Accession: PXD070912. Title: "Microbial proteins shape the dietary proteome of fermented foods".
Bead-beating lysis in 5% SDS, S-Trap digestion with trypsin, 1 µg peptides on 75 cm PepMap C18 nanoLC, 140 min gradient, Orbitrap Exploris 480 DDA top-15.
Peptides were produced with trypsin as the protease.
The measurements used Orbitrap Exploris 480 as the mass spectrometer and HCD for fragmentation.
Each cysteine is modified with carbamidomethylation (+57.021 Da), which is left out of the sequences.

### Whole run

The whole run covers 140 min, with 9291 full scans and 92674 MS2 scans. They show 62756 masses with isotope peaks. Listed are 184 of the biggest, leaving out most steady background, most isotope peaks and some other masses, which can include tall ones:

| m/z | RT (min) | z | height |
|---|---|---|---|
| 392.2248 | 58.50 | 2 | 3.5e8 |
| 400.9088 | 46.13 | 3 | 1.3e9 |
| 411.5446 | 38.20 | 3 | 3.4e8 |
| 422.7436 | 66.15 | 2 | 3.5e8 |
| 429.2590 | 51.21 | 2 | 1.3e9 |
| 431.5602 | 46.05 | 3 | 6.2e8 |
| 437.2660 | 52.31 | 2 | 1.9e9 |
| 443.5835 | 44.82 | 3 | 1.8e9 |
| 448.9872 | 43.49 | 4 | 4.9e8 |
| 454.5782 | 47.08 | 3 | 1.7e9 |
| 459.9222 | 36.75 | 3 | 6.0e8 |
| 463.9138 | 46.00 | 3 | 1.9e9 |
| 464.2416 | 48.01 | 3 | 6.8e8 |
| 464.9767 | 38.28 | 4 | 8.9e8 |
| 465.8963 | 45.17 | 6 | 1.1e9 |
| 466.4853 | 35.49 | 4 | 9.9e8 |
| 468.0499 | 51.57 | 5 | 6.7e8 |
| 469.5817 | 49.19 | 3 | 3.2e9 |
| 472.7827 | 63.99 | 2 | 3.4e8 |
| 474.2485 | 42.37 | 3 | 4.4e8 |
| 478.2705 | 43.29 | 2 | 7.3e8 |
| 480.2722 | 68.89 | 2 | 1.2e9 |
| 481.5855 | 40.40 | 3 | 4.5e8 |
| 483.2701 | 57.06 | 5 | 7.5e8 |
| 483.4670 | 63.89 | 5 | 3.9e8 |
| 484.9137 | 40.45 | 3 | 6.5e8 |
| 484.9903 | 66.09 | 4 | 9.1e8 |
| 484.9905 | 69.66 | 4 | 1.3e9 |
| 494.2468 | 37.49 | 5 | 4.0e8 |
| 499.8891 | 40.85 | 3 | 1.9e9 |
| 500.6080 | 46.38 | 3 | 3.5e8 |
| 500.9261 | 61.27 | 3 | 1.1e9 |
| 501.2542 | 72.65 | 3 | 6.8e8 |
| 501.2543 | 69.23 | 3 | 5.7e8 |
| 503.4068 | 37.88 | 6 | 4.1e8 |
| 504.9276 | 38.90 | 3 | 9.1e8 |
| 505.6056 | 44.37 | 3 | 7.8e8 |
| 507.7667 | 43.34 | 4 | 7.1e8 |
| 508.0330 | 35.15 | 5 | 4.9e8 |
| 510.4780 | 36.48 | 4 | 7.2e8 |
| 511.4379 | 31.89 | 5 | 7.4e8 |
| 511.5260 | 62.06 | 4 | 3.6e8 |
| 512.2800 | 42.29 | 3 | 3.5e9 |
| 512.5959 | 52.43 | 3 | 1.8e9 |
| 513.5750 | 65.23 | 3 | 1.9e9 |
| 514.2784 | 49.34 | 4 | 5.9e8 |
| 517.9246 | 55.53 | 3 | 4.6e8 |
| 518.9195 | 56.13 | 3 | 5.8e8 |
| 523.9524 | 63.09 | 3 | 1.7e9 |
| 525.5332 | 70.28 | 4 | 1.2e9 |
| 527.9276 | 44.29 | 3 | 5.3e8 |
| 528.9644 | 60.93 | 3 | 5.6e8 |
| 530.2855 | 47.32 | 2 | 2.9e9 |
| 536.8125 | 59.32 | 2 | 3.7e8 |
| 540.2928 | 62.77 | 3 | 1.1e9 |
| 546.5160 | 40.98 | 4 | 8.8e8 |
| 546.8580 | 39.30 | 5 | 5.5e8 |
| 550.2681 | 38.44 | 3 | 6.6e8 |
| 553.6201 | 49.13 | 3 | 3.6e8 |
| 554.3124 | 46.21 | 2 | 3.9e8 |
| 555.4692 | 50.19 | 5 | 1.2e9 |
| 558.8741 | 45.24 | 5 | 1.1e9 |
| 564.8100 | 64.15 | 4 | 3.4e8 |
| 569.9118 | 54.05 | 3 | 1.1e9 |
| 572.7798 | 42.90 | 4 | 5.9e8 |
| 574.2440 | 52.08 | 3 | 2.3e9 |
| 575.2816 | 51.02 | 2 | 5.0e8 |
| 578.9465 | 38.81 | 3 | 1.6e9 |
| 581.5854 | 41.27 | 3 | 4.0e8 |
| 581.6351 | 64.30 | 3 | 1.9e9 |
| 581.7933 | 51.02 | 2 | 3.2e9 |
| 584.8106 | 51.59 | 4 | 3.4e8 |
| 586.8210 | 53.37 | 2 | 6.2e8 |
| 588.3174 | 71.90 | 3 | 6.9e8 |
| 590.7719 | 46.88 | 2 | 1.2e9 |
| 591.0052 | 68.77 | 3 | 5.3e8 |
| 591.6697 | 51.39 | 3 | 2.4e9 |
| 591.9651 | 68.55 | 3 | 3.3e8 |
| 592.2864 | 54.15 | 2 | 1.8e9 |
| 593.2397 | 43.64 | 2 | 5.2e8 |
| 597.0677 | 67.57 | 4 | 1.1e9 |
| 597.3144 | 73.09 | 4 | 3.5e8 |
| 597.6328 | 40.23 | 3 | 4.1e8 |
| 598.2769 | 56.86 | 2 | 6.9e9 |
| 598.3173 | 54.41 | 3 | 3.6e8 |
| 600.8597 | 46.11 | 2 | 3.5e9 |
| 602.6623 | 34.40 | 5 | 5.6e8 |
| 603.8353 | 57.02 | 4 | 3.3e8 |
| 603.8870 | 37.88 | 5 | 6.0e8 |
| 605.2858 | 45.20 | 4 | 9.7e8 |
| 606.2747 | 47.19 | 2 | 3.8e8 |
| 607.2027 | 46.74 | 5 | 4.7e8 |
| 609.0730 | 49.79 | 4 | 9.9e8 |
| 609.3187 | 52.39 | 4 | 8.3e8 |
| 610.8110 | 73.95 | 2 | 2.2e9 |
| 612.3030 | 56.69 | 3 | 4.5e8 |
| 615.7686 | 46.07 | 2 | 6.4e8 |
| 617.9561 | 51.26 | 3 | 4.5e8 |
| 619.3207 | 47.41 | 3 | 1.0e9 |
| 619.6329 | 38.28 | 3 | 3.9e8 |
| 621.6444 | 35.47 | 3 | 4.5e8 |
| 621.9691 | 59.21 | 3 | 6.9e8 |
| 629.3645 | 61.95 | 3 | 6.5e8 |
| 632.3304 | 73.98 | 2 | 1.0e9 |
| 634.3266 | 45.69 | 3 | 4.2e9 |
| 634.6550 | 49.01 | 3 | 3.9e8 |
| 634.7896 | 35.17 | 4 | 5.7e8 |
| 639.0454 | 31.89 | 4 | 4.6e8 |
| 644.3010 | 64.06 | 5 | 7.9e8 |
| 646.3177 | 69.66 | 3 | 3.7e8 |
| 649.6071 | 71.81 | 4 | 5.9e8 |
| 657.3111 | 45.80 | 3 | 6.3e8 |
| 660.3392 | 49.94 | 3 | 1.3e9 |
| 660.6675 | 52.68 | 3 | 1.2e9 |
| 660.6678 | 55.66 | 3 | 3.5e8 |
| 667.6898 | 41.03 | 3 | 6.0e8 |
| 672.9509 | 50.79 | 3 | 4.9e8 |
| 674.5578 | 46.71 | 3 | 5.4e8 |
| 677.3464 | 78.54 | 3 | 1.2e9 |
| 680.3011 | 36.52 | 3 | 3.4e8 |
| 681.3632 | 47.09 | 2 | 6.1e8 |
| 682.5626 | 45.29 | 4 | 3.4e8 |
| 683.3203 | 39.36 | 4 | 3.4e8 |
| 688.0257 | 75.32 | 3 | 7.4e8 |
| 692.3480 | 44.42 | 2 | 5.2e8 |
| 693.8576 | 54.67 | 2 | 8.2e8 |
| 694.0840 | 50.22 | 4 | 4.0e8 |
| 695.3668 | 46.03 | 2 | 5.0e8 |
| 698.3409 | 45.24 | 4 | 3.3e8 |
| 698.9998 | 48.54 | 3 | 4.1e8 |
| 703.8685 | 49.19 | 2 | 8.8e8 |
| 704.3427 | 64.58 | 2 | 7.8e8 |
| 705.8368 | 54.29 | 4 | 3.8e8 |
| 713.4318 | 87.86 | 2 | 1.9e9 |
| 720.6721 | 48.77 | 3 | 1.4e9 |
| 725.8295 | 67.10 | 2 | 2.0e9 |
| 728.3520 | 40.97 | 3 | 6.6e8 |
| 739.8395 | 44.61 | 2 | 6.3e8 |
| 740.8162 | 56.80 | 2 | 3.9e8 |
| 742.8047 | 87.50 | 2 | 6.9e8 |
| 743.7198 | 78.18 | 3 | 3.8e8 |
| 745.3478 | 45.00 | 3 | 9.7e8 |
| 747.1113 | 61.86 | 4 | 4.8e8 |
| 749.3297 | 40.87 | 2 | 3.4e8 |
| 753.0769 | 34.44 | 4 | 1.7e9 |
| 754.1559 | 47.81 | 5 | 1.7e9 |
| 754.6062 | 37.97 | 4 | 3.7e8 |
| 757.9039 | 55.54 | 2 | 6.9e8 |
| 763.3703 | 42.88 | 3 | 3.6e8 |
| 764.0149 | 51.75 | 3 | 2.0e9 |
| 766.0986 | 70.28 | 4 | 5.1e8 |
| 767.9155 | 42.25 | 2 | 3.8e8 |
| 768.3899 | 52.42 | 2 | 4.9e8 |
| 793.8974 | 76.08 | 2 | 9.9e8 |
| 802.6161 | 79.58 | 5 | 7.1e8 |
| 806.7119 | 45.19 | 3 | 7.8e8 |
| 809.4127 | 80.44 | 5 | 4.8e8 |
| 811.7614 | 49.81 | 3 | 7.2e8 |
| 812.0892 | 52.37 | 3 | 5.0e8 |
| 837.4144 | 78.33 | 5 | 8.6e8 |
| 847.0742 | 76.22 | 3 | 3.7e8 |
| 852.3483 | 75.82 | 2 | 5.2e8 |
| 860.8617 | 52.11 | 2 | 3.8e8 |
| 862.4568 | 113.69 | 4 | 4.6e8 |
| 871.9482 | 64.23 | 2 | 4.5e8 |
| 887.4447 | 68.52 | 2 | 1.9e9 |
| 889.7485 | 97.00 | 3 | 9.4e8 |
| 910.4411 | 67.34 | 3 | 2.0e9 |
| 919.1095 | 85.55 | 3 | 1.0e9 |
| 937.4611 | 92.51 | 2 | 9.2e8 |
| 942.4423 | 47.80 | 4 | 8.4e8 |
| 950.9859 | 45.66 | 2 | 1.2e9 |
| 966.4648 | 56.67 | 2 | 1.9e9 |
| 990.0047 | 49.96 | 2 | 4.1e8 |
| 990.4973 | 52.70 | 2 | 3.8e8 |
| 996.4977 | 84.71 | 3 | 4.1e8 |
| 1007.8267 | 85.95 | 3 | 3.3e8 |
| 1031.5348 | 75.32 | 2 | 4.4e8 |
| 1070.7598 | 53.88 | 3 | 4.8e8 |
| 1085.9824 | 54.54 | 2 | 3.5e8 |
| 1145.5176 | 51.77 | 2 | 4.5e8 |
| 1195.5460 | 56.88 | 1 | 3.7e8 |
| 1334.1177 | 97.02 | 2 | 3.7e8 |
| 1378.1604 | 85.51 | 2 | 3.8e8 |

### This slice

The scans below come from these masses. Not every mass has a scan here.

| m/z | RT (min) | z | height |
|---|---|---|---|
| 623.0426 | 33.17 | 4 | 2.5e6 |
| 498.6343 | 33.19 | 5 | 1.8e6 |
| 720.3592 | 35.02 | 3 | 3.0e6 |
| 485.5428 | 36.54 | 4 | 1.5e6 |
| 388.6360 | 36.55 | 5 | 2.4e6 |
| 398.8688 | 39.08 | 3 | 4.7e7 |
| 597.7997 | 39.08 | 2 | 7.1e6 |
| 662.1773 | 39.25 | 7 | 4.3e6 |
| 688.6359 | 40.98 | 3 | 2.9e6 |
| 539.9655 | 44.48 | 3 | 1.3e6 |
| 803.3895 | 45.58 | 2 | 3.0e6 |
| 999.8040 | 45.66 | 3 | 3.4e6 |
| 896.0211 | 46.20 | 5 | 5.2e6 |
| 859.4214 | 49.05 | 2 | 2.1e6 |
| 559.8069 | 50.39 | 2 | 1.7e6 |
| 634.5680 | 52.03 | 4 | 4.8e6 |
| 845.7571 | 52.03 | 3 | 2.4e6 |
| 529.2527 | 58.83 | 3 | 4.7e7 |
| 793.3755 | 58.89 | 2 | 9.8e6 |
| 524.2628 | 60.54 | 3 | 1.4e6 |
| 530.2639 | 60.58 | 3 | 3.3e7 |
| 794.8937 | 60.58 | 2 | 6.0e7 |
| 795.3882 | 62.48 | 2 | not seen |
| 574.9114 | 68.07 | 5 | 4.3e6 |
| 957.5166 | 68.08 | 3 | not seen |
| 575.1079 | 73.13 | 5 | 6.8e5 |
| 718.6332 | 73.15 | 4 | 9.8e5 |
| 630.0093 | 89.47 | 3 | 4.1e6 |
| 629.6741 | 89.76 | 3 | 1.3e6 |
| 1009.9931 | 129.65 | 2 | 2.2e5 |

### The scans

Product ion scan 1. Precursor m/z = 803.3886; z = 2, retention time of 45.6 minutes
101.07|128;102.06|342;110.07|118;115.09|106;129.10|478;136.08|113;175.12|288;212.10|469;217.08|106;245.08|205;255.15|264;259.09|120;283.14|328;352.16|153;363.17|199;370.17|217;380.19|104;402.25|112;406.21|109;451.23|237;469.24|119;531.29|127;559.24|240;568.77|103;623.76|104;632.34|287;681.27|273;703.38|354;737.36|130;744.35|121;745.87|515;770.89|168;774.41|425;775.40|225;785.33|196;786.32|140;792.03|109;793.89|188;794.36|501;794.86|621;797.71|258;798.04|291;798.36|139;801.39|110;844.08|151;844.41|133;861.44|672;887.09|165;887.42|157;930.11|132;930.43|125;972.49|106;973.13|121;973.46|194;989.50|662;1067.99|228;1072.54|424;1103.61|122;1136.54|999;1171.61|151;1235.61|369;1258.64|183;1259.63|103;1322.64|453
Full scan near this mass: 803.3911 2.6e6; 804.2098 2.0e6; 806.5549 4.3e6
Identified fragments: Q immonium at 101.07, E immonium at 102.06, y1 at 175.12, b3 at 212.10, a4 at 255.15, b4 at 283.14, b5-18 at 352.16, b5 at 370.17, y3 at 402.25, b6-18 at 451.23, b6 at 469.24, y4 at 531.29, y10^2 at 568.77, y5 at 632.34, y6 at 703.38, y14^2 at 745.87, precursor-64^2 at 770.89, y7 at 774.41, precursor-18^2 at 793.89, y8-17 at 844.41, y8 at 861.44, y9 at 989.50, y10-64 at 1072.54, y10 at 1136.54, y11-64 at 1171.61, y11 at 1235.61, y12-64 at 1258.64, y12 at 1322.64
Sequences that fit:
1. GGPASVM(+15.99)QSAATENLR as its M+1 isotope [high]

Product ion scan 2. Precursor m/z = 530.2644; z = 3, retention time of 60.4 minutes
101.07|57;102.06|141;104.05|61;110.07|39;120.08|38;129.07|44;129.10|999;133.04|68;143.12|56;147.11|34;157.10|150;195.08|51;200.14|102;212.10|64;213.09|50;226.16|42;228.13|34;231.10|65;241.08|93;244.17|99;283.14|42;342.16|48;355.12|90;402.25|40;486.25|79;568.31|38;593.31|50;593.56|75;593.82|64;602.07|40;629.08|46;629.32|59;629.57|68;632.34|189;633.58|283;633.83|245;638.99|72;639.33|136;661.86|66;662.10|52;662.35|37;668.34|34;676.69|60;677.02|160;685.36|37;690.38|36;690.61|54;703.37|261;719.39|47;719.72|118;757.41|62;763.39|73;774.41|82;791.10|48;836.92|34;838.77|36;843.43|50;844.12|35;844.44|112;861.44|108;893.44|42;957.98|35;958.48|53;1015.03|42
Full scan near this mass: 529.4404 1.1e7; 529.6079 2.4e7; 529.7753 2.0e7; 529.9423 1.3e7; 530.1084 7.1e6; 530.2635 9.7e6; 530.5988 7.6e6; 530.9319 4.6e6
Identified fragments: Q immonium at 101.07, E immonium at 102.06, M immonium at 104.05, b3 at 212.10, b4 at 283.14, y3 at 402.25, y9-18^2 at 486.25, y5 at 632.34, y6-18 at 685.36, y6 at 703.37, y7 at 774.41, y8-18 at 843.43, y8 at 861.44
Sequences that fit:
1. GGPASVMQSAATENLR [fairly high]

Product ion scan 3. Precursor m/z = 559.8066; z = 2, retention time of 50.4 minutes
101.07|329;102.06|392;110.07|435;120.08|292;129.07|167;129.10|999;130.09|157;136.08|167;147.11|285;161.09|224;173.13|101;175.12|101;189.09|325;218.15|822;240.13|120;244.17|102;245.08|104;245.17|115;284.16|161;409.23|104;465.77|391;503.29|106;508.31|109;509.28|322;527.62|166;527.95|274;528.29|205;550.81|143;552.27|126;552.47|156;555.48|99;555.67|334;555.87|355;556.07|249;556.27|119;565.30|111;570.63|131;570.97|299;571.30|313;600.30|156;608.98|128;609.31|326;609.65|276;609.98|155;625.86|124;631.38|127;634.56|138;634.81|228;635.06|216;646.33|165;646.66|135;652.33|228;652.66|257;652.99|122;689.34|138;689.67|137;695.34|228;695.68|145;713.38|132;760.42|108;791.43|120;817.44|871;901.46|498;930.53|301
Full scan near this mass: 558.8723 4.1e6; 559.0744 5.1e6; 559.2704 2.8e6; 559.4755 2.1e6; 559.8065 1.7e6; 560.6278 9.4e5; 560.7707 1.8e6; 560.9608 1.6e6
Identified fragments: E immonium at 102.06, y1-18 at 129.10, y1-17 at 130.09, y1 at 147.11, a2 at 161.09, b2 at 189.09, y2 at 218.15, b3-18 at 284.16, y8^2 at 409.23, y9^2 at 465.77, y5 at 503.29, y10^2 at 509.28, precursor-18^2 at 550.81, y6 at 631.38, y7 at 760.42, y8 at 817.44, b9 at 901.46, y9 at 930.53
Sequences that fit:
1. TSIGEKLGDAK [high]

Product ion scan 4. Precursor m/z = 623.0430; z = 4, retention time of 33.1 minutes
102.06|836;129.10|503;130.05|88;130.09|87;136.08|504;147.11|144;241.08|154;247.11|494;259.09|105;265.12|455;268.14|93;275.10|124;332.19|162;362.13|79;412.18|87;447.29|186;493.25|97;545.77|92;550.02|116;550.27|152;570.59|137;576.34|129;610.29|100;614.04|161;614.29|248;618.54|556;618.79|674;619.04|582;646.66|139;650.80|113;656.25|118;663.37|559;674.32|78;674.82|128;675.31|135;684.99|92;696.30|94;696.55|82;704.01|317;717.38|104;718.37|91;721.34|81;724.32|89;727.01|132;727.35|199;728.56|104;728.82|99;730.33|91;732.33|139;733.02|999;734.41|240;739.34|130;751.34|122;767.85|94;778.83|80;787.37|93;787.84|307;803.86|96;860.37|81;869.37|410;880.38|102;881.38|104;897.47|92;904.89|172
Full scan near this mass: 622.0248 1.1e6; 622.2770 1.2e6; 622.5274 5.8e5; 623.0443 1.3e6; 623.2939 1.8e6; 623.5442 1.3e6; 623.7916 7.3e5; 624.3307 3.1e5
Identified fragments: a1 at 102.06, y1-18 at 129.10, y1-17 at 130.09, Y immonium at 136.08, y1 at 147.11, a2 at 265.12, b2-18 at 275.10, y6^2 at 332.19, b3-18 at 362.13, y4 at 447.29, y21^4 at 550.02, y10^2 at 550.27, y5 at 576.34, precursor-18^4 at 618.54, precursor-17^4 at 618.79, precursor-17^4 13C at 619.04, y18^3 at 646.66, y6 at 663.37, y19^3 at 684.99, y20^3 at 704.01, y7-17 at 717.38, b14-18^2 at 730.33, y21^3 at 733.02, y7 at 734.41, b14^2 at 739.34, y22^3 at 787.37, b15-18^2 at 787.84, b16-18^2 at 869.37, y8 at 897.47, b17-18^2 at 904.89
Sequences that fit:
1. EYSGDASHKSKEASDYASETAKK [high]

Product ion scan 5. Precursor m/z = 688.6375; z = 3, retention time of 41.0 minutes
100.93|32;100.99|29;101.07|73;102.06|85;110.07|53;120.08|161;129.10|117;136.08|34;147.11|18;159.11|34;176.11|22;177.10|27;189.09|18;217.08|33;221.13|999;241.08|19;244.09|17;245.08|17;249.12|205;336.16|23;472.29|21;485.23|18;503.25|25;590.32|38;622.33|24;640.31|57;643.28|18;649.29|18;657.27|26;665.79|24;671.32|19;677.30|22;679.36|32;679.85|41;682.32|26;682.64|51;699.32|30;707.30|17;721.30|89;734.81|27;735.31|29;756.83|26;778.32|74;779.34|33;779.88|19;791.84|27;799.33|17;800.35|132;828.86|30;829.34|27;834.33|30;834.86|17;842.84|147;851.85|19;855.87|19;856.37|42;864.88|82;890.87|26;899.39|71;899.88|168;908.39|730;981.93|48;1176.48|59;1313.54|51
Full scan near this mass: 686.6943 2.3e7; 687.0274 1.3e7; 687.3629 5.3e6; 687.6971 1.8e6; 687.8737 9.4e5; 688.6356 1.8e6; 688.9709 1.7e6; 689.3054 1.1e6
Identified fragments: Q immonium at 101.07, E immonium at 102.06, H immonium at 110.07, F immonium at 120.08, internal-SE-28 at 189.09, internal-SE at 217.08, a2 at 221.13, internal-EN at 244.09, internal-DE at 245.08, b2 at 249.12, b3 at 336.16, y4-18 at 485.23, y4 at 503.25, y5 at 640.31, y11^2 at 699.32, y12^2 at 756.83, y13-17^2 at 791.84, y13^2 at 800.35, y14-18^2 at 855.87, y14-17^2 at 856.37, y14^2 at 864.88, y15-18^2 at 899.39, y15-17^2 at 899.88, y15^2 at 908.39, y16^2 at 981.93
Sequences that fit:
1. TFSESDENRETQHQNEL [high]

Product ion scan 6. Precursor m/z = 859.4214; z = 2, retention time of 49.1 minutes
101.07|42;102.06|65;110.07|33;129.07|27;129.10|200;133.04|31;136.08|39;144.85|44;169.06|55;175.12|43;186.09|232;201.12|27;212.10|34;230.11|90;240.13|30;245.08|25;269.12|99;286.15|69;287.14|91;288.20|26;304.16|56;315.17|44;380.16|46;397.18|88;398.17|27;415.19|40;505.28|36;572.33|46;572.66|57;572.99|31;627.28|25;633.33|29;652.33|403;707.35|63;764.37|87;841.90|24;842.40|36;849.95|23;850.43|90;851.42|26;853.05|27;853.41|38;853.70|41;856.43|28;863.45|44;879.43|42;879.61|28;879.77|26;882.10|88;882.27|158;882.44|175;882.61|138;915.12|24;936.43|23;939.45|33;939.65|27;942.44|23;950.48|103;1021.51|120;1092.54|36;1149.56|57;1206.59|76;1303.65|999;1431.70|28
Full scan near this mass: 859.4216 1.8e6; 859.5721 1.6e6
Identified fragments: Q immonium at 101.07, internal-GA at 129.07, b2-17 at 169.06, y1 at 175.12, b2 at 186.09, internal-PGG at 212.10, internal-QT at 230.11, b3-18 at 269.12, b3 at 287.14, b4-18 at 397.18, b4-17 at 398.17, b4 at 415.19, y5 at 505.28, y6 at 633.33, y14^2 at 652.33, y15-18^2 at 707.35, y7 at 764.37, y8 at 863.45, y9 at 950.48, y10 at 1021.51, y11 at 1092.54, y12 at 1149.56, y13 at 1206.59, y14 at 1303.65, y15 at 1431.70
Sequences that fit:
1. GQTQPGGAASVMQSAATR [high]

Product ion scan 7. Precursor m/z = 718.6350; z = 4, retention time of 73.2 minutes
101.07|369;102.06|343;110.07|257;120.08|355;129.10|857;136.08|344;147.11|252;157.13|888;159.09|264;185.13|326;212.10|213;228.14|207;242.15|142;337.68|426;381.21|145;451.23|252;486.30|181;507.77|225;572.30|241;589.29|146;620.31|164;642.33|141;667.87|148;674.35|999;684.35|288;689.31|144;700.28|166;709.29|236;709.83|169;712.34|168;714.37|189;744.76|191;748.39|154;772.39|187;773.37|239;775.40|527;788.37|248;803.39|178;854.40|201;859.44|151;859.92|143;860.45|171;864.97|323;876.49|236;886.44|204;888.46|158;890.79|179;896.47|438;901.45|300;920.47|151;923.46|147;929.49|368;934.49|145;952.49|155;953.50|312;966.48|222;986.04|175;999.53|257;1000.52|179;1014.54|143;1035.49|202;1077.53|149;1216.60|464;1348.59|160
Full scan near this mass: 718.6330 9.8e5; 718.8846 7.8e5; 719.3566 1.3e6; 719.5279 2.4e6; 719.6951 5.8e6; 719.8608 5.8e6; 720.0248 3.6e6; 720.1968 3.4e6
Identified fragments: Q immonium at 101.07, E immonium at 102.06, H immonium at 110.07, y1-18 at 129.10, y1 at 147.11, a2 at 157.13, b2 at 185.13, internal-PN at 212.10, y7^2 at 337.68, b8^2 at 451.23, b9^2 at 507.77, b10^2 at 572.30, b12-18^2 at 642.33, y7 at 674.35, y8 at 775.40, b7 at 788.37, y17^2 at 864.97, y25^3 at 896.47, b8 at 901.45, y18^2 at 929.49, y19^2 at 986.04, b18^2 at 999.53, b9 at 1014.54, y12 at 1216.60
Sequences that fit:
1. ALN(+0.98)DHHVLLEGTLLKPNMVTPGSQSAK [fairly high]

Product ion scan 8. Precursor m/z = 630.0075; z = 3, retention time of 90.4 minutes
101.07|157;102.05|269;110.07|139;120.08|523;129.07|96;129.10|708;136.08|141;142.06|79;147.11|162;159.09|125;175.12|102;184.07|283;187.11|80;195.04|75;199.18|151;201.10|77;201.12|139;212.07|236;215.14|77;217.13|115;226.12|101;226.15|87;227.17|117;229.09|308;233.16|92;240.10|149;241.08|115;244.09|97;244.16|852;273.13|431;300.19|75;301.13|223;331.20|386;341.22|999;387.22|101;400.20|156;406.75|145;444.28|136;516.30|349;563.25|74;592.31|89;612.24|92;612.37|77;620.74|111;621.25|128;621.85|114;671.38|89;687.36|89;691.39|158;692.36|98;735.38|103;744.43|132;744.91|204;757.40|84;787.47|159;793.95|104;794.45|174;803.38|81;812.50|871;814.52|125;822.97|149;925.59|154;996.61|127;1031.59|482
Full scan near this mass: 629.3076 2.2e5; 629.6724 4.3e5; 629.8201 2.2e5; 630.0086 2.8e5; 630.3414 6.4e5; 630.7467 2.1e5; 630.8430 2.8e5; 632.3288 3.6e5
Identified fragments: F immonium at 120.08, W immonium at 159.09, y1 at 175.12, a2 at 273.13, b2 at 301.13, b3 at 400.20, y7^2 at 406.75, y12^2 at 671.38, y13^2 at 744.91, y14^2 at 794.45, y7 at 812.50, y8 at 925.59, y9 at 996.61
Sequences that fit:
1. NWVFTDQ(+0.98)ALPADLIKR [low]
2. NWVFTDQALPADLIKR as its M+1 isotope [very low]
A deamidated peptide is hard to tell from a heavier isotope of the unmodified one.

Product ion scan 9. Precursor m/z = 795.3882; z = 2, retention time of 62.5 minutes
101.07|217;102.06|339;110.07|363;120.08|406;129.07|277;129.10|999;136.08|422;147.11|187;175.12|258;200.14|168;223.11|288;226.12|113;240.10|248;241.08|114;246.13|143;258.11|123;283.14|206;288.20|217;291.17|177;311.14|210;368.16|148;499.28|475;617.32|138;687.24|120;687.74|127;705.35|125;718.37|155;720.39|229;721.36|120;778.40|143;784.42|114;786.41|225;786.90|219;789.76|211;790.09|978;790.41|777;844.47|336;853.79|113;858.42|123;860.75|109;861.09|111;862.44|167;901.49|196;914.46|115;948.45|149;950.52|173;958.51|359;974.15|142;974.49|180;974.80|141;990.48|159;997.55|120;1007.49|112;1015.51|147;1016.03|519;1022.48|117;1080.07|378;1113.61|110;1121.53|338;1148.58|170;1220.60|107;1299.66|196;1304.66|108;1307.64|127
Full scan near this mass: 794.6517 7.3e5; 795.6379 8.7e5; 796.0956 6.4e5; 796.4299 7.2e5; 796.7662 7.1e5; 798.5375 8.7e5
Identified fragments: Q immonium at 101.07, E immonium at 102.06, y1 at 175.12, b4 at 283.14, y2 at 288.20, y8 at 862.44, y9 at 990.48, y10 at 1121.53, y11 at 1220.60, y12 at 1307.64
Sequences that fit:
1. GGPASVMQSAATEN(+0.98)LR [medium]

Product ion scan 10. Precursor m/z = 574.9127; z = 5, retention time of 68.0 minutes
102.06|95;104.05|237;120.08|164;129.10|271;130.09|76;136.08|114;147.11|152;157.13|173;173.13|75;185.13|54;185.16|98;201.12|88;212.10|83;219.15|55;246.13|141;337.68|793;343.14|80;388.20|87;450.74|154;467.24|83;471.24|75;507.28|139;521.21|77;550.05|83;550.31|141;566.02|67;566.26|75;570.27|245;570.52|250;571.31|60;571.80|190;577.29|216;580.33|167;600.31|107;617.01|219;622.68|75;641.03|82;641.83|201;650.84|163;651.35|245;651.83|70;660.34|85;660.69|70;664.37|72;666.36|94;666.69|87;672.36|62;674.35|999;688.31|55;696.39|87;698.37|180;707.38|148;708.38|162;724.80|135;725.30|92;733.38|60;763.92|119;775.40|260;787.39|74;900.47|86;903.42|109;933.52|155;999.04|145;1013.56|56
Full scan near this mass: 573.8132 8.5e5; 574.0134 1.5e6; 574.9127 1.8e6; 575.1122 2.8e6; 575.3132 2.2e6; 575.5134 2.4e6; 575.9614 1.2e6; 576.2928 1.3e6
Compared with scan 7, the neutral mass is about 0.98 Da lighter. Recurring here: that scan's b2, y1, y7, y7^2 and y8. Shifted by that mass, divided by the ion's charge: that scan's b7 to 787.39, b8 to 900.47, b8^2 to 450.74, b9 to 1013.56, b9^2 to 507.28.
Identified fragments: E immonium at 102.06, M immonium at 104.05, y1-18 at 129.10, y1-17 at 130.09, y1 at 147.11, a2 at 157.13, b2 at 185.13, y2-17 at 201.12, internal-PN at 212.10, y7^2 at 337.68, internal-PNM at 343.14, y8^2 at 388.20, b8^2 at 450.74, internal-KPNM at 471.24, b9^2 at 507.28, precursor-18^5 at 571.31, b10^2 at 571.80, y6 at 577.29, b11^2 at 600.31, b17^3 at 622.68, b12-18^2 at 641.83, b12^2 at 650.84, b18^3 at 666.36, y7 at 674.35, b6 at 688.31, b13-18^2 at 698.37, b13^2 at 707.38, b14^2 at 763.92, y8 at 775.40, b7 at 787.39, b8 at 900.47, b17^2 at 933.52, b18^2 at 999.04, b9 at 1013.56
Sequences that fit:
1. ALNDHHVLLEGTLLKPNMVTPGSQSAK [high]

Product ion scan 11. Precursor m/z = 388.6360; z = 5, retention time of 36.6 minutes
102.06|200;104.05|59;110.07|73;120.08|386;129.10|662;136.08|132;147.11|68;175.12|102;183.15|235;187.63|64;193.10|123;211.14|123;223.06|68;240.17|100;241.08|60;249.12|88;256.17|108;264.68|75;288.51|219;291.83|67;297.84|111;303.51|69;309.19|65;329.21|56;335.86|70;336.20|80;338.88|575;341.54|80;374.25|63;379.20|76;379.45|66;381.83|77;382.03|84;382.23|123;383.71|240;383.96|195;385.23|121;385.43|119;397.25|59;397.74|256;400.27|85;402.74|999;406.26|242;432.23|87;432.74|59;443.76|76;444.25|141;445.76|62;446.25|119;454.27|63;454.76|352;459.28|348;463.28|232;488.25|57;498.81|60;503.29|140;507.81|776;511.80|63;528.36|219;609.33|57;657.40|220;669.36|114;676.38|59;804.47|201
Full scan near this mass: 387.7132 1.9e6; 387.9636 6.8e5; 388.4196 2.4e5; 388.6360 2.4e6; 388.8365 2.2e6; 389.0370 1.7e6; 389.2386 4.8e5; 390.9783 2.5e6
Identified fragments: E immonium at 102.06, F immonium at 120.08, b2^2 at 129.10, y1 at 147.11, internal-PL-28 at 183.15, internal-PL at 211.14, b2-17 at 240.17, y4-17^2 at 256.17, y4^2 at 264.68, y5^2 at 329.21, y8^3 at 338.88, b9^3 at 341.54, precursor-17^5 at 385.23, precursor-17^5 13C at 385.43, b7-18^2 at 397.25, b7-17^2 at 397.74, y3 at 400.27, y6^2 at 402.74, b7^2 at 406.26, b8-18^2 at 454.27, b8-17^2 at 454.76, y7^2 at 459.28, b8^2 at 463.28, y8-18^2 at 498.81, b9-17^2 at 503.29, y8^2 at 507.81, b9^2 at 511.80, y4 at 528.36, y5 at 657.40, internal-PEKVTN at 669.36, y6 at 804.47
Sequences that fit:
1. KKPEKVTNPLFEKRPK [high]

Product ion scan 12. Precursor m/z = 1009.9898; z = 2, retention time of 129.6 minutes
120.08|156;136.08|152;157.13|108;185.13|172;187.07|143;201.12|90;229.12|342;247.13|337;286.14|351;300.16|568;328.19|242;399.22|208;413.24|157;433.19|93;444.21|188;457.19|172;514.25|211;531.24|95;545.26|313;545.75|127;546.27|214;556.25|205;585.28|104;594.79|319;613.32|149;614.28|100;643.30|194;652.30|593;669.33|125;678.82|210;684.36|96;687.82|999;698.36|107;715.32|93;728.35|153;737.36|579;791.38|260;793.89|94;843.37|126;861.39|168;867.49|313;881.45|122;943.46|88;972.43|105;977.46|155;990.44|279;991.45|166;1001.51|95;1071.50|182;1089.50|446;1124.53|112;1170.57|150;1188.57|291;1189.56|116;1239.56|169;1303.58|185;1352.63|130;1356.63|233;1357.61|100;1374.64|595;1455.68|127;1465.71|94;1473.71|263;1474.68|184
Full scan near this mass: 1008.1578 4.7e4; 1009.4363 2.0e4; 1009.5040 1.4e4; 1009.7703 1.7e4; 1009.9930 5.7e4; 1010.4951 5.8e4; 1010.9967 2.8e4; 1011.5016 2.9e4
Identified fragments: internal-AL-28 at 157.13, internal-AL at 185.13, internal-DA at 187.07, a2 at 201.12, b2 at 229.12, y2 at 247.13, b3 at 286.14, y3-18 at 300.16, internal-EVV at 328.19, internal-DAVI at 399.22, internal-IDAL at 413.24, y4 at 433.19, b5 at 444.21, b6 at 531.24, y5 at 546.27, b7-18 at 614.28, y7-18 at 698.36, b8-18 at 715.32, b9-18 at 843.37, b9 at 861.39, b10-18 at 972.43, b10 at 990.44, b11-18 at 1071.50, b11 at 1089.50, b12-18 at 1170.57, b12 at 1188.57, b14-18 at 1356.63, b14-17 at 1357.61, b14 at 1374.64, b15-18 at 1455.68, b15 at 1473.71
Sequences that fit:
1. DLGGTSTTQEVVDAVIDALD [high]

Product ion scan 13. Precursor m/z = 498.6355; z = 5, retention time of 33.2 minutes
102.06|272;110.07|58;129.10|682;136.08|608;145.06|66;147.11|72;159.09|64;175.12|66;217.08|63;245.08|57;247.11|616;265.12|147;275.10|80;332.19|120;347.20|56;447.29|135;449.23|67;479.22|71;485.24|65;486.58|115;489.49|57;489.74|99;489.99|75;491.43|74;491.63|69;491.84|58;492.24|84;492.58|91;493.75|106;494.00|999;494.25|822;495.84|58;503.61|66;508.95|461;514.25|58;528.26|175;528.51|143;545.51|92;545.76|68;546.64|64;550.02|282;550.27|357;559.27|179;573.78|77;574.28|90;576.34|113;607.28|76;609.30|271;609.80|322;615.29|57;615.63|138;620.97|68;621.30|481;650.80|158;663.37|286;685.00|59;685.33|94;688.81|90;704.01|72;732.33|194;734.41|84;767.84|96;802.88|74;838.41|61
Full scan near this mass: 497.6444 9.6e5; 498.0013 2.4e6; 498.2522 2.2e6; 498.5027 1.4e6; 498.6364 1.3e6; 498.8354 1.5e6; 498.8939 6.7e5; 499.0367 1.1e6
Same neutral mass as scan 4, in a different charge state and at about the same time. Recurring here: that scan's y4, y5, y6, y6^2, y7, y10^2, y19^3 and y20^3.
Identified fragments: a1 at 102.06, H immonium at 110.07, y1-18 at 129.10, Y immonium at 136.08, y1 at 147.11, a2 at 265.12, b2-18 at 275.10, y6^2 at 332.19, y4 at 447.29, y8^2 at 449.23, y10^2 at 550.27, y5 at 576.34, y6 at 663.37, y19^3 at 685.00, y20^3 at 704.01, y7 at 734.41
Sequences that fit:
1. EYSGDASHKSKEASDYASETAKK [fairly high]

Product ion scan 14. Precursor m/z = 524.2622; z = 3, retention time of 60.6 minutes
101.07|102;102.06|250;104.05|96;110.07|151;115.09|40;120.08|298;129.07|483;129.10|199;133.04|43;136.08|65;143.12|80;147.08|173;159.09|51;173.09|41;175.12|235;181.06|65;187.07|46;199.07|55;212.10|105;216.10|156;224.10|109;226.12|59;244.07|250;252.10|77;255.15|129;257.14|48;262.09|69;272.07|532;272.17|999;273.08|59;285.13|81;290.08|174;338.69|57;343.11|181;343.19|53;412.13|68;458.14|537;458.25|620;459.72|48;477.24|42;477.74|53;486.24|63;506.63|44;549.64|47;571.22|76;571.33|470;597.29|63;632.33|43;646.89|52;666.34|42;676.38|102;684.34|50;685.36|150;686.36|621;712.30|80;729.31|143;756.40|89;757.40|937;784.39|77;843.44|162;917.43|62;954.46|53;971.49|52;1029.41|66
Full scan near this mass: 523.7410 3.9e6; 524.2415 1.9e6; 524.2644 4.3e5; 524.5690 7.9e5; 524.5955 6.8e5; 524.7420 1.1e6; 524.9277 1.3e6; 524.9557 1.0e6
Identified fragments: Q immonium at 101.07, E immonium at 102.06, M immonium at 104.05, y1 at 175.12, b3 at 212.10, y4-18^2 at 257.14, y6^2 at 343.19, y9-18^2 at 477.24, y9-17^2 at 477.74, y9^2 at 486.24, y5-17 at 597.29, y6 at 685.36, y7 at 756.40, y8 at 843.44, y9-17 at 954.46, y9 at 971.49
Sequences that fit:
1. GGPASVMQSAAT(-18.01)ENLR [very low]
2. GGPASVMQSAATE(-18.01)NLR [very low]
The site of the modification is ambiguous.

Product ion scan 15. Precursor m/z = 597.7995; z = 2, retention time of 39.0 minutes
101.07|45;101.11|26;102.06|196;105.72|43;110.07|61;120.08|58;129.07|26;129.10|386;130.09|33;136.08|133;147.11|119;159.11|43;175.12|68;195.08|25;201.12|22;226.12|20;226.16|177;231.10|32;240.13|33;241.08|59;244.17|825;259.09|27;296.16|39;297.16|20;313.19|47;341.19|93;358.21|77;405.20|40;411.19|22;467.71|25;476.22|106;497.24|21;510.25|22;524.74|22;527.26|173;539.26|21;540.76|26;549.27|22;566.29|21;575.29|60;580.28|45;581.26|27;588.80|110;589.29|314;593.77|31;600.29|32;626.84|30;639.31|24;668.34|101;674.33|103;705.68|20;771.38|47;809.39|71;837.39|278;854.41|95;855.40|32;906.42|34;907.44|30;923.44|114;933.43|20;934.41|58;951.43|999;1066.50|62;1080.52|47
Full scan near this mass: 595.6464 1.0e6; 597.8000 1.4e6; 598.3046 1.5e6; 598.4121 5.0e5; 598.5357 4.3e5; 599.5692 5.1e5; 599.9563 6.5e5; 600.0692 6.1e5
Identified fragments: K immonium at 101.11, F immonium at 120.08, y1-18 at 129.10, y1-17 at 130.09, Y immonium at 136.08, y1 at 147.11, y2-18 at 226.16, y2 at 244.17, y3-17 at 341.19, y3 at 358.21, b8-17^2 at 467.71, b8^2 at 476.22, b9^2 at 524.74, b5 at 527.26, y9-17^2 at 540.76, y9^2 at 549.27, precursor-18^2 at 588.80, precursor-17^2 at 589.29, y5 at 668.34, b6 at 674.33, a7 at 809.39, b7 at 837.39, y7 at 854.41, a8 at 923.44, b8-18 at 933.43, b8-17 at 934.41, b8 at 951.43, y9-17 at 1080.52
Sequences that fit:
1. PSRADFYNPK [high]

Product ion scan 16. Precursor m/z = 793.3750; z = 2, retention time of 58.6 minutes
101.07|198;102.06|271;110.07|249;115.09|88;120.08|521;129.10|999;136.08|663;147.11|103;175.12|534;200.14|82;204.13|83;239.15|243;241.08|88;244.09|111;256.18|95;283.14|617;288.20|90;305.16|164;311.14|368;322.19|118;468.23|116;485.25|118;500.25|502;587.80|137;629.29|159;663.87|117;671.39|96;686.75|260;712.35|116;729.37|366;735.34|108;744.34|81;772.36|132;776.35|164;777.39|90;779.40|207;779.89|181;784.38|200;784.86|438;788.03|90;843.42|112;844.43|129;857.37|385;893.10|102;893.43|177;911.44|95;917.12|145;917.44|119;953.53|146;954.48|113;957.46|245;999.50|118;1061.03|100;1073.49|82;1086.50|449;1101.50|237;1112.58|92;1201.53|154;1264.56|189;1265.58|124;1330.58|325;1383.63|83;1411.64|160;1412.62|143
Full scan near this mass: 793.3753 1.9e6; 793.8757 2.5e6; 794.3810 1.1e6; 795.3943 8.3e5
Identified fragments: E immonium at 102.06, F immonium at 120.08, Y immonium at 136.08, y1 at 175.12, b2-17 at 239.15, internal-EN at 244.09, b2 at 256.18, internal-FY-28 at 283.14, y2-17 at 305.16, internal-FY at 311.14, y2 at 322.19, y3-17 at 468.23, y3 at 485.25, b4 at 500.25, b5 at 629.29, y5-17 at 712.35, y5 at 729.37, precursor-18^2 at 784.38, precursor-17^2 at 784.86, y6 at 843.42, b7 at 857.37, y7 at 957.46, y8 at 1086.50, b9 at 1101.50, y9 at 1201.53, b10 at 1264.56, y10 at 1330.58, a11 at 1383.63, b11 at 1411.64
Sequences that fit:
1. VREDENNPFYFR [high]

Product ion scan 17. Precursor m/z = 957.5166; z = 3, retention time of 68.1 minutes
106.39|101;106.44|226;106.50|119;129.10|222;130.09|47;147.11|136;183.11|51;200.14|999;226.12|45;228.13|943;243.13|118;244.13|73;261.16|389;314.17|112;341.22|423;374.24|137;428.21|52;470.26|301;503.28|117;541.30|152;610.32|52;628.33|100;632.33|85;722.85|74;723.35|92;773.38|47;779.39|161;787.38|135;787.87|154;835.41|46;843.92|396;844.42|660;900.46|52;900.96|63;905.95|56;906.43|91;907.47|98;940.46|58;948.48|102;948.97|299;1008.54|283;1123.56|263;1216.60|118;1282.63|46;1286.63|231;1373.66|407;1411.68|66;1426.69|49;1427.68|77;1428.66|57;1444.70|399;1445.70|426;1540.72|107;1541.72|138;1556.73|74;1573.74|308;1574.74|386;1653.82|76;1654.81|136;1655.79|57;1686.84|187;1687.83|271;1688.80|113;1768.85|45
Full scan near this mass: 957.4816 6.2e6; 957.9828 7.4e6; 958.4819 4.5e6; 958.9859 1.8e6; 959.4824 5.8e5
Same neutral mass as scan 10, in a different charge state and at about the same time. Shared peaks include that scan's b7, b8 and y1.
Identified fragments: y1-18 at 129.10, y1-17 at 130.09, y1 at 147.11, y2-18 at 200.14, b7 at 787.38, b8 at 900.46, y12 at 1216.60, b12-18 at 1282.63
Sequences that fit:
1. ALNDHHVLLEGTLLKPNMVTPGSQSAK [low]
Apparently also in the isolation window: NILEASYDTKFEEINK, charge 2, m/z 957.48; its peaks: b2 at 228.13, y2 at 261.16, b3 at 341.22, y3 at 374.24, b4 at 470.26, y4 at 503.28, b5 at 541.30, b6 at 628.33, y5 at 632.33, y6 at 779.39, y8 at 1008.54, y9 at 1123.56, y10 at 1286.63, y11 at 1373.66, b12 at 1411.68, y12 at 1444.70, b13 at 1540.72, y13 at 1573.74

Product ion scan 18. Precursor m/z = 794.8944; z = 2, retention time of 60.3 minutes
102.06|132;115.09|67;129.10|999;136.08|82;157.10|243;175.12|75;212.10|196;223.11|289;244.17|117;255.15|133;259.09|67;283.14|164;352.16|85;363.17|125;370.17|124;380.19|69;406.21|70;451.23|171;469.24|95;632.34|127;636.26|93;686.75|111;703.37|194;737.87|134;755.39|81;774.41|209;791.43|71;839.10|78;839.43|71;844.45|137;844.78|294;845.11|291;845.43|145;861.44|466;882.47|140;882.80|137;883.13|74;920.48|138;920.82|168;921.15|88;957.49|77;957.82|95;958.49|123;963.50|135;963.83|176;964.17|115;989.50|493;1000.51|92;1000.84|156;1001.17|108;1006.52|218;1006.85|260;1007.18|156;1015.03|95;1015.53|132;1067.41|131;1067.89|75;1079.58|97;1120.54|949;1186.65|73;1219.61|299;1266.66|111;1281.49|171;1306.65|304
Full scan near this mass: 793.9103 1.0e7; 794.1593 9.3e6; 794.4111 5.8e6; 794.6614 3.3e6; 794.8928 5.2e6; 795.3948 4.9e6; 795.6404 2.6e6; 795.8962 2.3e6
Same neutral mass as scan 2, at another charge and at about the same time. Recurring here: that scan's b3, b4, y5, y6, y7 and y8.
Identified fragments: E immonium at 102.06, y1 at 175.12, b3 at 212.10, a4 at 255.15, b4 at 283.14, b5-18 at 352.16, b5 at 370.17, b6-18 at 451.23, b6 at 469.24, y5 at 632.34, y6 at 703.37, y14^2 at 737.87, y7 at 774.41, y8 at 861.44, y9 at 989.50, y10 at 1120.54, y11 at 1219.61, y12 at 1306.65
Sequences that fit:
1. GGPASVMQSAATENLR [high]

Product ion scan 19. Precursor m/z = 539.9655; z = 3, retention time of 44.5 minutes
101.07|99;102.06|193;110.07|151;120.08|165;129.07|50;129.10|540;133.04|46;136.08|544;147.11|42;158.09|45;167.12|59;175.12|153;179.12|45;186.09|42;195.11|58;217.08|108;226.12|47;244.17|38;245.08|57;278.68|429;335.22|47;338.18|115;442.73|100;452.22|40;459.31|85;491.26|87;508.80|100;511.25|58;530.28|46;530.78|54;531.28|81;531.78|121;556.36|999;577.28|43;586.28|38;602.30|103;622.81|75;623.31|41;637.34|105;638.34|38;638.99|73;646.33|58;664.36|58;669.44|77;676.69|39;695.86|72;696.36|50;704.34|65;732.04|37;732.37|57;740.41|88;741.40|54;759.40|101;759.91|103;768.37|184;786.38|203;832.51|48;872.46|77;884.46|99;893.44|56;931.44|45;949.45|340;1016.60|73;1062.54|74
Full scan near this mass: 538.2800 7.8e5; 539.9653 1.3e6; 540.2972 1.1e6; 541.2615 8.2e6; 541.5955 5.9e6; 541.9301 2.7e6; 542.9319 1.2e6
Identified fragments: C(cam) immonium at 133.04, Y immonium at 136.08, y1-17 at 158.09, y1 at 175.12, y5^2 at 278.68, y6^2 at 335.22, y4 at 459.31, y9^2 at 508.80, b9^2 at 531.78, y5 at 556.36, b5 at 602.30, y11^2 at 646.33, y6 at 669.44, y12^2 at 695.86, b7-18 at 768.37, b7 at 786.38, y7 at 832.51, b8-18 at 931.44, b8 at 949.45, y9 at 1016.60, b9 at 1062.54
Sequences that fit:
1. KVVCDPSYLPGKVR [high]

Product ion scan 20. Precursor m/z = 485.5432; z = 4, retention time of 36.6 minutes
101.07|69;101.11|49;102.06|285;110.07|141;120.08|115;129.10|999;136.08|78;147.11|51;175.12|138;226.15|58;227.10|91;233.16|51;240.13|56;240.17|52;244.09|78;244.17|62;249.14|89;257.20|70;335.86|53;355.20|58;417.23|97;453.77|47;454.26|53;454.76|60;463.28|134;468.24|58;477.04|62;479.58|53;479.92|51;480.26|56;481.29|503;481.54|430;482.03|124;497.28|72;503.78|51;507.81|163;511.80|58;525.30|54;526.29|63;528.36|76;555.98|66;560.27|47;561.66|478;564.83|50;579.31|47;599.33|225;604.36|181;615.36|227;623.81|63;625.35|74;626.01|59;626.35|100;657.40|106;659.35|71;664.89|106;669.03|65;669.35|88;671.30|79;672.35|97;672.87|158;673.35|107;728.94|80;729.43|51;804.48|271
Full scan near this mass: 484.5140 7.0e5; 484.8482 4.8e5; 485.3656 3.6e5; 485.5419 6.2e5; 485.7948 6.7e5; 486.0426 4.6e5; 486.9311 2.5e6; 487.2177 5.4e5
Same neutral mass as scan 11, at another charge and at about the same time. The peaks in common include scan 11's b2^2, b8^2, b9^2, y1, y4, y5, y6 and y8^2.
Identified fragments: a1 at 101.11, E immonium at 102.06, F immonium at 120.08, b2^2 at 129.10, y1 at 147.11, y2-18 at 226.15, internal-PE at 227.10, b2-17 at 240.17, y2 at 244.17, b2 at 257.20, internal-KPE at 355.20, b8-18^2 at 454.26, b8-17^2 at 454.76, b8^2 at 463.28, precursor-17^4 at 481.29, precursor-17^4 13C at 481.54, y8^2 at 507.81, b9^2 at 511.80, y4 at 528.36, y14^3 at 561.66, y9^2 at 564.83, y15^3 at 604.36, y10^2 at 615.36, y5 at 657.40, y11^2 at 664.89, internal-PEKVTN at 669.35, y12^2 at 728.94, y6 at 804.48
Sequences that fit:
1. KKPEKVTNPLFEKRPK [high]

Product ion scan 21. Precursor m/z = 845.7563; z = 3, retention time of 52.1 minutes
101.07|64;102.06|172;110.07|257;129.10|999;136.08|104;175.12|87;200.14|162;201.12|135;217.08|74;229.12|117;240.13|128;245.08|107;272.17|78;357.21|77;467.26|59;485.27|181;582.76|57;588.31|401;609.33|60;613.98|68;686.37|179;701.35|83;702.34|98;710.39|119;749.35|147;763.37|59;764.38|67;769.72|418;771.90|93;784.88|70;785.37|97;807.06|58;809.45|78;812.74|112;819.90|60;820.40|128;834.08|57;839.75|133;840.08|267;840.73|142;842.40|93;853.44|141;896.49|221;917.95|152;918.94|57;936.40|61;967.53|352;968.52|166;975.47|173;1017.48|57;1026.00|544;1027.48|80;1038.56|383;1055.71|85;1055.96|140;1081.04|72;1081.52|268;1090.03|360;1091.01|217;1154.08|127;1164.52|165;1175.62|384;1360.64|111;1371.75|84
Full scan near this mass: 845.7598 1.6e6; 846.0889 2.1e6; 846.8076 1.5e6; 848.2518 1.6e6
Identified fragments: Q immonium at 101.07, E immonium at 102.06, H immonium at 110.07, Y immonium at 136.08, y1 at 175.12, a2 at 201.12, internal-TD at 217.08, b2 at 229.12, internal-DE at 245.08, b3 at 357.21, b4-18 at 467.26, b4 at 485.27, b10^2 at 582.76, y11^2 at 588.31, y5 at 609.33, y13^2 at 686.37, b6 at 701.35, y6 at 710.39, b13^2 at 749.35, y21^3 at 769.72, y15^2 at 771.90, b14^2 at 784.88, b14^2 13C at 785.37, y7 at 809.45, y22^3 at 812.74, b15^2 at 820.40, precursor-18^3 at 839.75, precursor-17^3 at 840.08, y16^2 at 853.44, y8 at 896.49, y17^2 at 917.95, y9 at 967.53, y18^2 at 975.47, y19-17^2 at 1017.48, y19^2 at 1026.00, y10 at 1038.56, y20-17^2 at 1081.52, y20^2 at 1090.03, y21^2 at 1154.08, b10 at 1164.52, y11 at 1175.62, b12 at 1360.64, y13 at 1371.75
Sequences that fit:
1. VEKQTDEYGNPVHAASVTYVATR [high]

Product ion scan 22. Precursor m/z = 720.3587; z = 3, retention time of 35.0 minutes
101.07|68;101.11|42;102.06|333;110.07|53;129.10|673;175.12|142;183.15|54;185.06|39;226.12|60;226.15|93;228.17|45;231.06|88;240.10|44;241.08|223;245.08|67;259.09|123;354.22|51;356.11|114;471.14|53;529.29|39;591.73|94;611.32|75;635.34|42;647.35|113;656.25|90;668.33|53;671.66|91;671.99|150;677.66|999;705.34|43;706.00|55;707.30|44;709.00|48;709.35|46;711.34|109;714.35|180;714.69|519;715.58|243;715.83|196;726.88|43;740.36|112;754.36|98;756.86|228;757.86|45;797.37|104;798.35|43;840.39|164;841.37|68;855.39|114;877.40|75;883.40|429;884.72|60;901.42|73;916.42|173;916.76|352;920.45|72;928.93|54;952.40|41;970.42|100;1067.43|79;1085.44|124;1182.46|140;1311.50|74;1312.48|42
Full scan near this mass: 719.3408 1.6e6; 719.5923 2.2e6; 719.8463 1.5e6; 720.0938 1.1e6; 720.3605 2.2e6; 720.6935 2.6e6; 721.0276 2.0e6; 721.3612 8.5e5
Identified fragments: K immonium at 101.11, E immonium at 102.06, H immonium at 110.07, y1-18 at 129.10, y6 at 647.35, b5 at 707.30, precursor-18^3 at 714.35, precursor-17^3 at 714.69, y13^2 at 726.88, b12^2 at 756.86, y16^2 at 920.45, b16^2 at 928.93
Sequences that fit:
1. YREEELHNLRGDGTGERK [low]

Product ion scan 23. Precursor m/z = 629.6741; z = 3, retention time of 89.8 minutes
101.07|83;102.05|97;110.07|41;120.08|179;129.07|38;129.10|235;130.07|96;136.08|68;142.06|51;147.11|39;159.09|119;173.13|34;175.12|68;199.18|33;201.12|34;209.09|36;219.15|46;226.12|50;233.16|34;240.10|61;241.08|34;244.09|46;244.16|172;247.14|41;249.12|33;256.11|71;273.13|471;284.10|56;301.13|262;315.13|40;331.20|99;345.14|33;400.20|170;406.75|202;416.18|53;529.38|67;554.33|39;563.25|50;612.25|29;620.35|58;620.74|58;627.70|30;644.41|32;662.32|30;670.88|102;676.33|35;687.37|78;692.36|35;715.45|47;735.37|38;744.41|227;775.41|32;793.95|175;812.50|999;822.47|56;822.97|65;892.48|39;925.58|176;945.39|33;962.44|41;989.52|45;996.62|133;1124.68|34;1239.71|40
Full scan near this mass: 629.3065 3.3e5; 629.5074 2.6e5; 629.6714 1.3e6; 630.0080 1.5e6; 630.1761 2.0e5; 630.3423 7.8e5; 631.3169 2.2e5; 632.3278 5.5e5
Identified fragments: Q immonium at 101.07, F immonium at 120.08, W immonium at 159.09, y1 at 175.12, internal-VF-28 at 219.15, internal-DQ at 244.09, internal-VF at 247.14, internal-FT at 249.12, a2 at 273.13, b2 at 301.13, internal-DQA at 315.13, internal-TDQ at 345.14, b3 at 400.20, y7^2 at 406.75, internal-TDQA at 416.18, y4 at 529.38, y10-17^2 at 554.33, y11^2 at 620.35, y5 at 644.41, y12^2 at 670.88, y6 at 715.45, y13^2 at 744.41, y14^2 at 793.95, y7 at 812.50, y8 at 925.58, b8 at 962.44, y9 at 996.62, y10 at 1124.68, y11 at 1239.71
Sequences that fit:
1. NWVFTDQALPADLIKR [high]

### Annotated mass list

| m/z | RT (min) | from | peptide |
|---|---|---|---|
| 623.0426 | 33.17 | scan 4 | EYSGDASHKSKEASDYASETAKK |
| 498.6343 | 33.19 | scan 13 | EYSGDASHKSKEASDYASETAKK |
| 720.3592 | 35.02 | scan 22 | YREEELHNLRGDGTGERK (uncertain) |
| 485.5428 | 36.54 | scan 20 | KKPEKVTNPLFEKRPK |
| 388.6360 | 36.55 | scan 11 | KKPEKVTNPLFEKRPK |
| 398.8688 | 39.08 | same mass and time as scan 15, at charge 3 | PSRADFYNPK |
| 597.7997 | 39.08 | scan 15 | PSRADFYNPK |
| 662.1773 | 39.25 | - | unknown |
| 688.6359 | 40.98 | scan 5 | TFSESDENRETQHQNEL |
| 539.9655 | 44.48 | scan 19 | KVVCDPSYLPGKVR |
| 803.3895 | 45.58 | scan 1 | GGPASVM(+15.99)QSAATENLR as its M+1 isotope |
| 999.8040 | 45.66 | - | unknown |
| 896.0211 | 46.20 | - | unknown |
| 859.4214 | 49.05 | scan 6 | GQTQPGGAASVMQSAATR |
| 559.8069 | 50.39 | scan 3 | TSIGEKLGDAK |
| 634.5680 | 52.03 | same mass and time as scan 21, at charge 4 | VEKQTDEYGNPVHAASVTYVATR |
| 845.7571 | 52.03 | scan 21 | VEKQTDEYGNPVHAASVTYVATR |
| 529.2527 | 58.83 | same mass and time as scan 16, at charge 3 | VREDENNPFYFR |
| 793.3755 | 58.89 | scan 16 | VREDENNPFYFR |
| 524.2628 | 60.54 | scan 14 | GGPASVMQSAAT(-18.01)ENLR (only a guess) |
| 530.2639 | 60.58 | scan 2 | GGPASVMQSAATENLR |
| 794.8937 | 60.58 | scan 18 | GGPASVMQSAATENLR |
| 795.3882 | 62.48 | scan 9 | GGPASVMQSAATEN(+0.98)LR (uncertain) |
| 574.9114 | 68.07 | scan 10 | ALNDHHVLLEGTLLKPNMVTPGSQSAK |
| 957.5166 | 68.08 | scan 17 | ALNDHHVLLEGTLLKPNMVTPGSQSAK (uncertain) |
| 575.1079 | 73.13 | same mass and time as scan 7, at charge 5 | ALN(+0.98)DHHVLLEGTLLKPNMVTPGSQSAK |
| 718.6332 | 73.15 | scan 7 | ALN(+0.98)DHHVLLEGTLLKPNMVTPGSQSAK |
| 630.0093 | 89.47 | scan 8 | NWVFTDQ(+0.98)ALPADLIKR (only a guess) |
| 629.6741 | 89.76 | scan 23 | NWVFTDQALPADLIKR |
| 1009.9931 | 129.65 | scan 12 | DLGGTSTTQEVVDAVIDALD |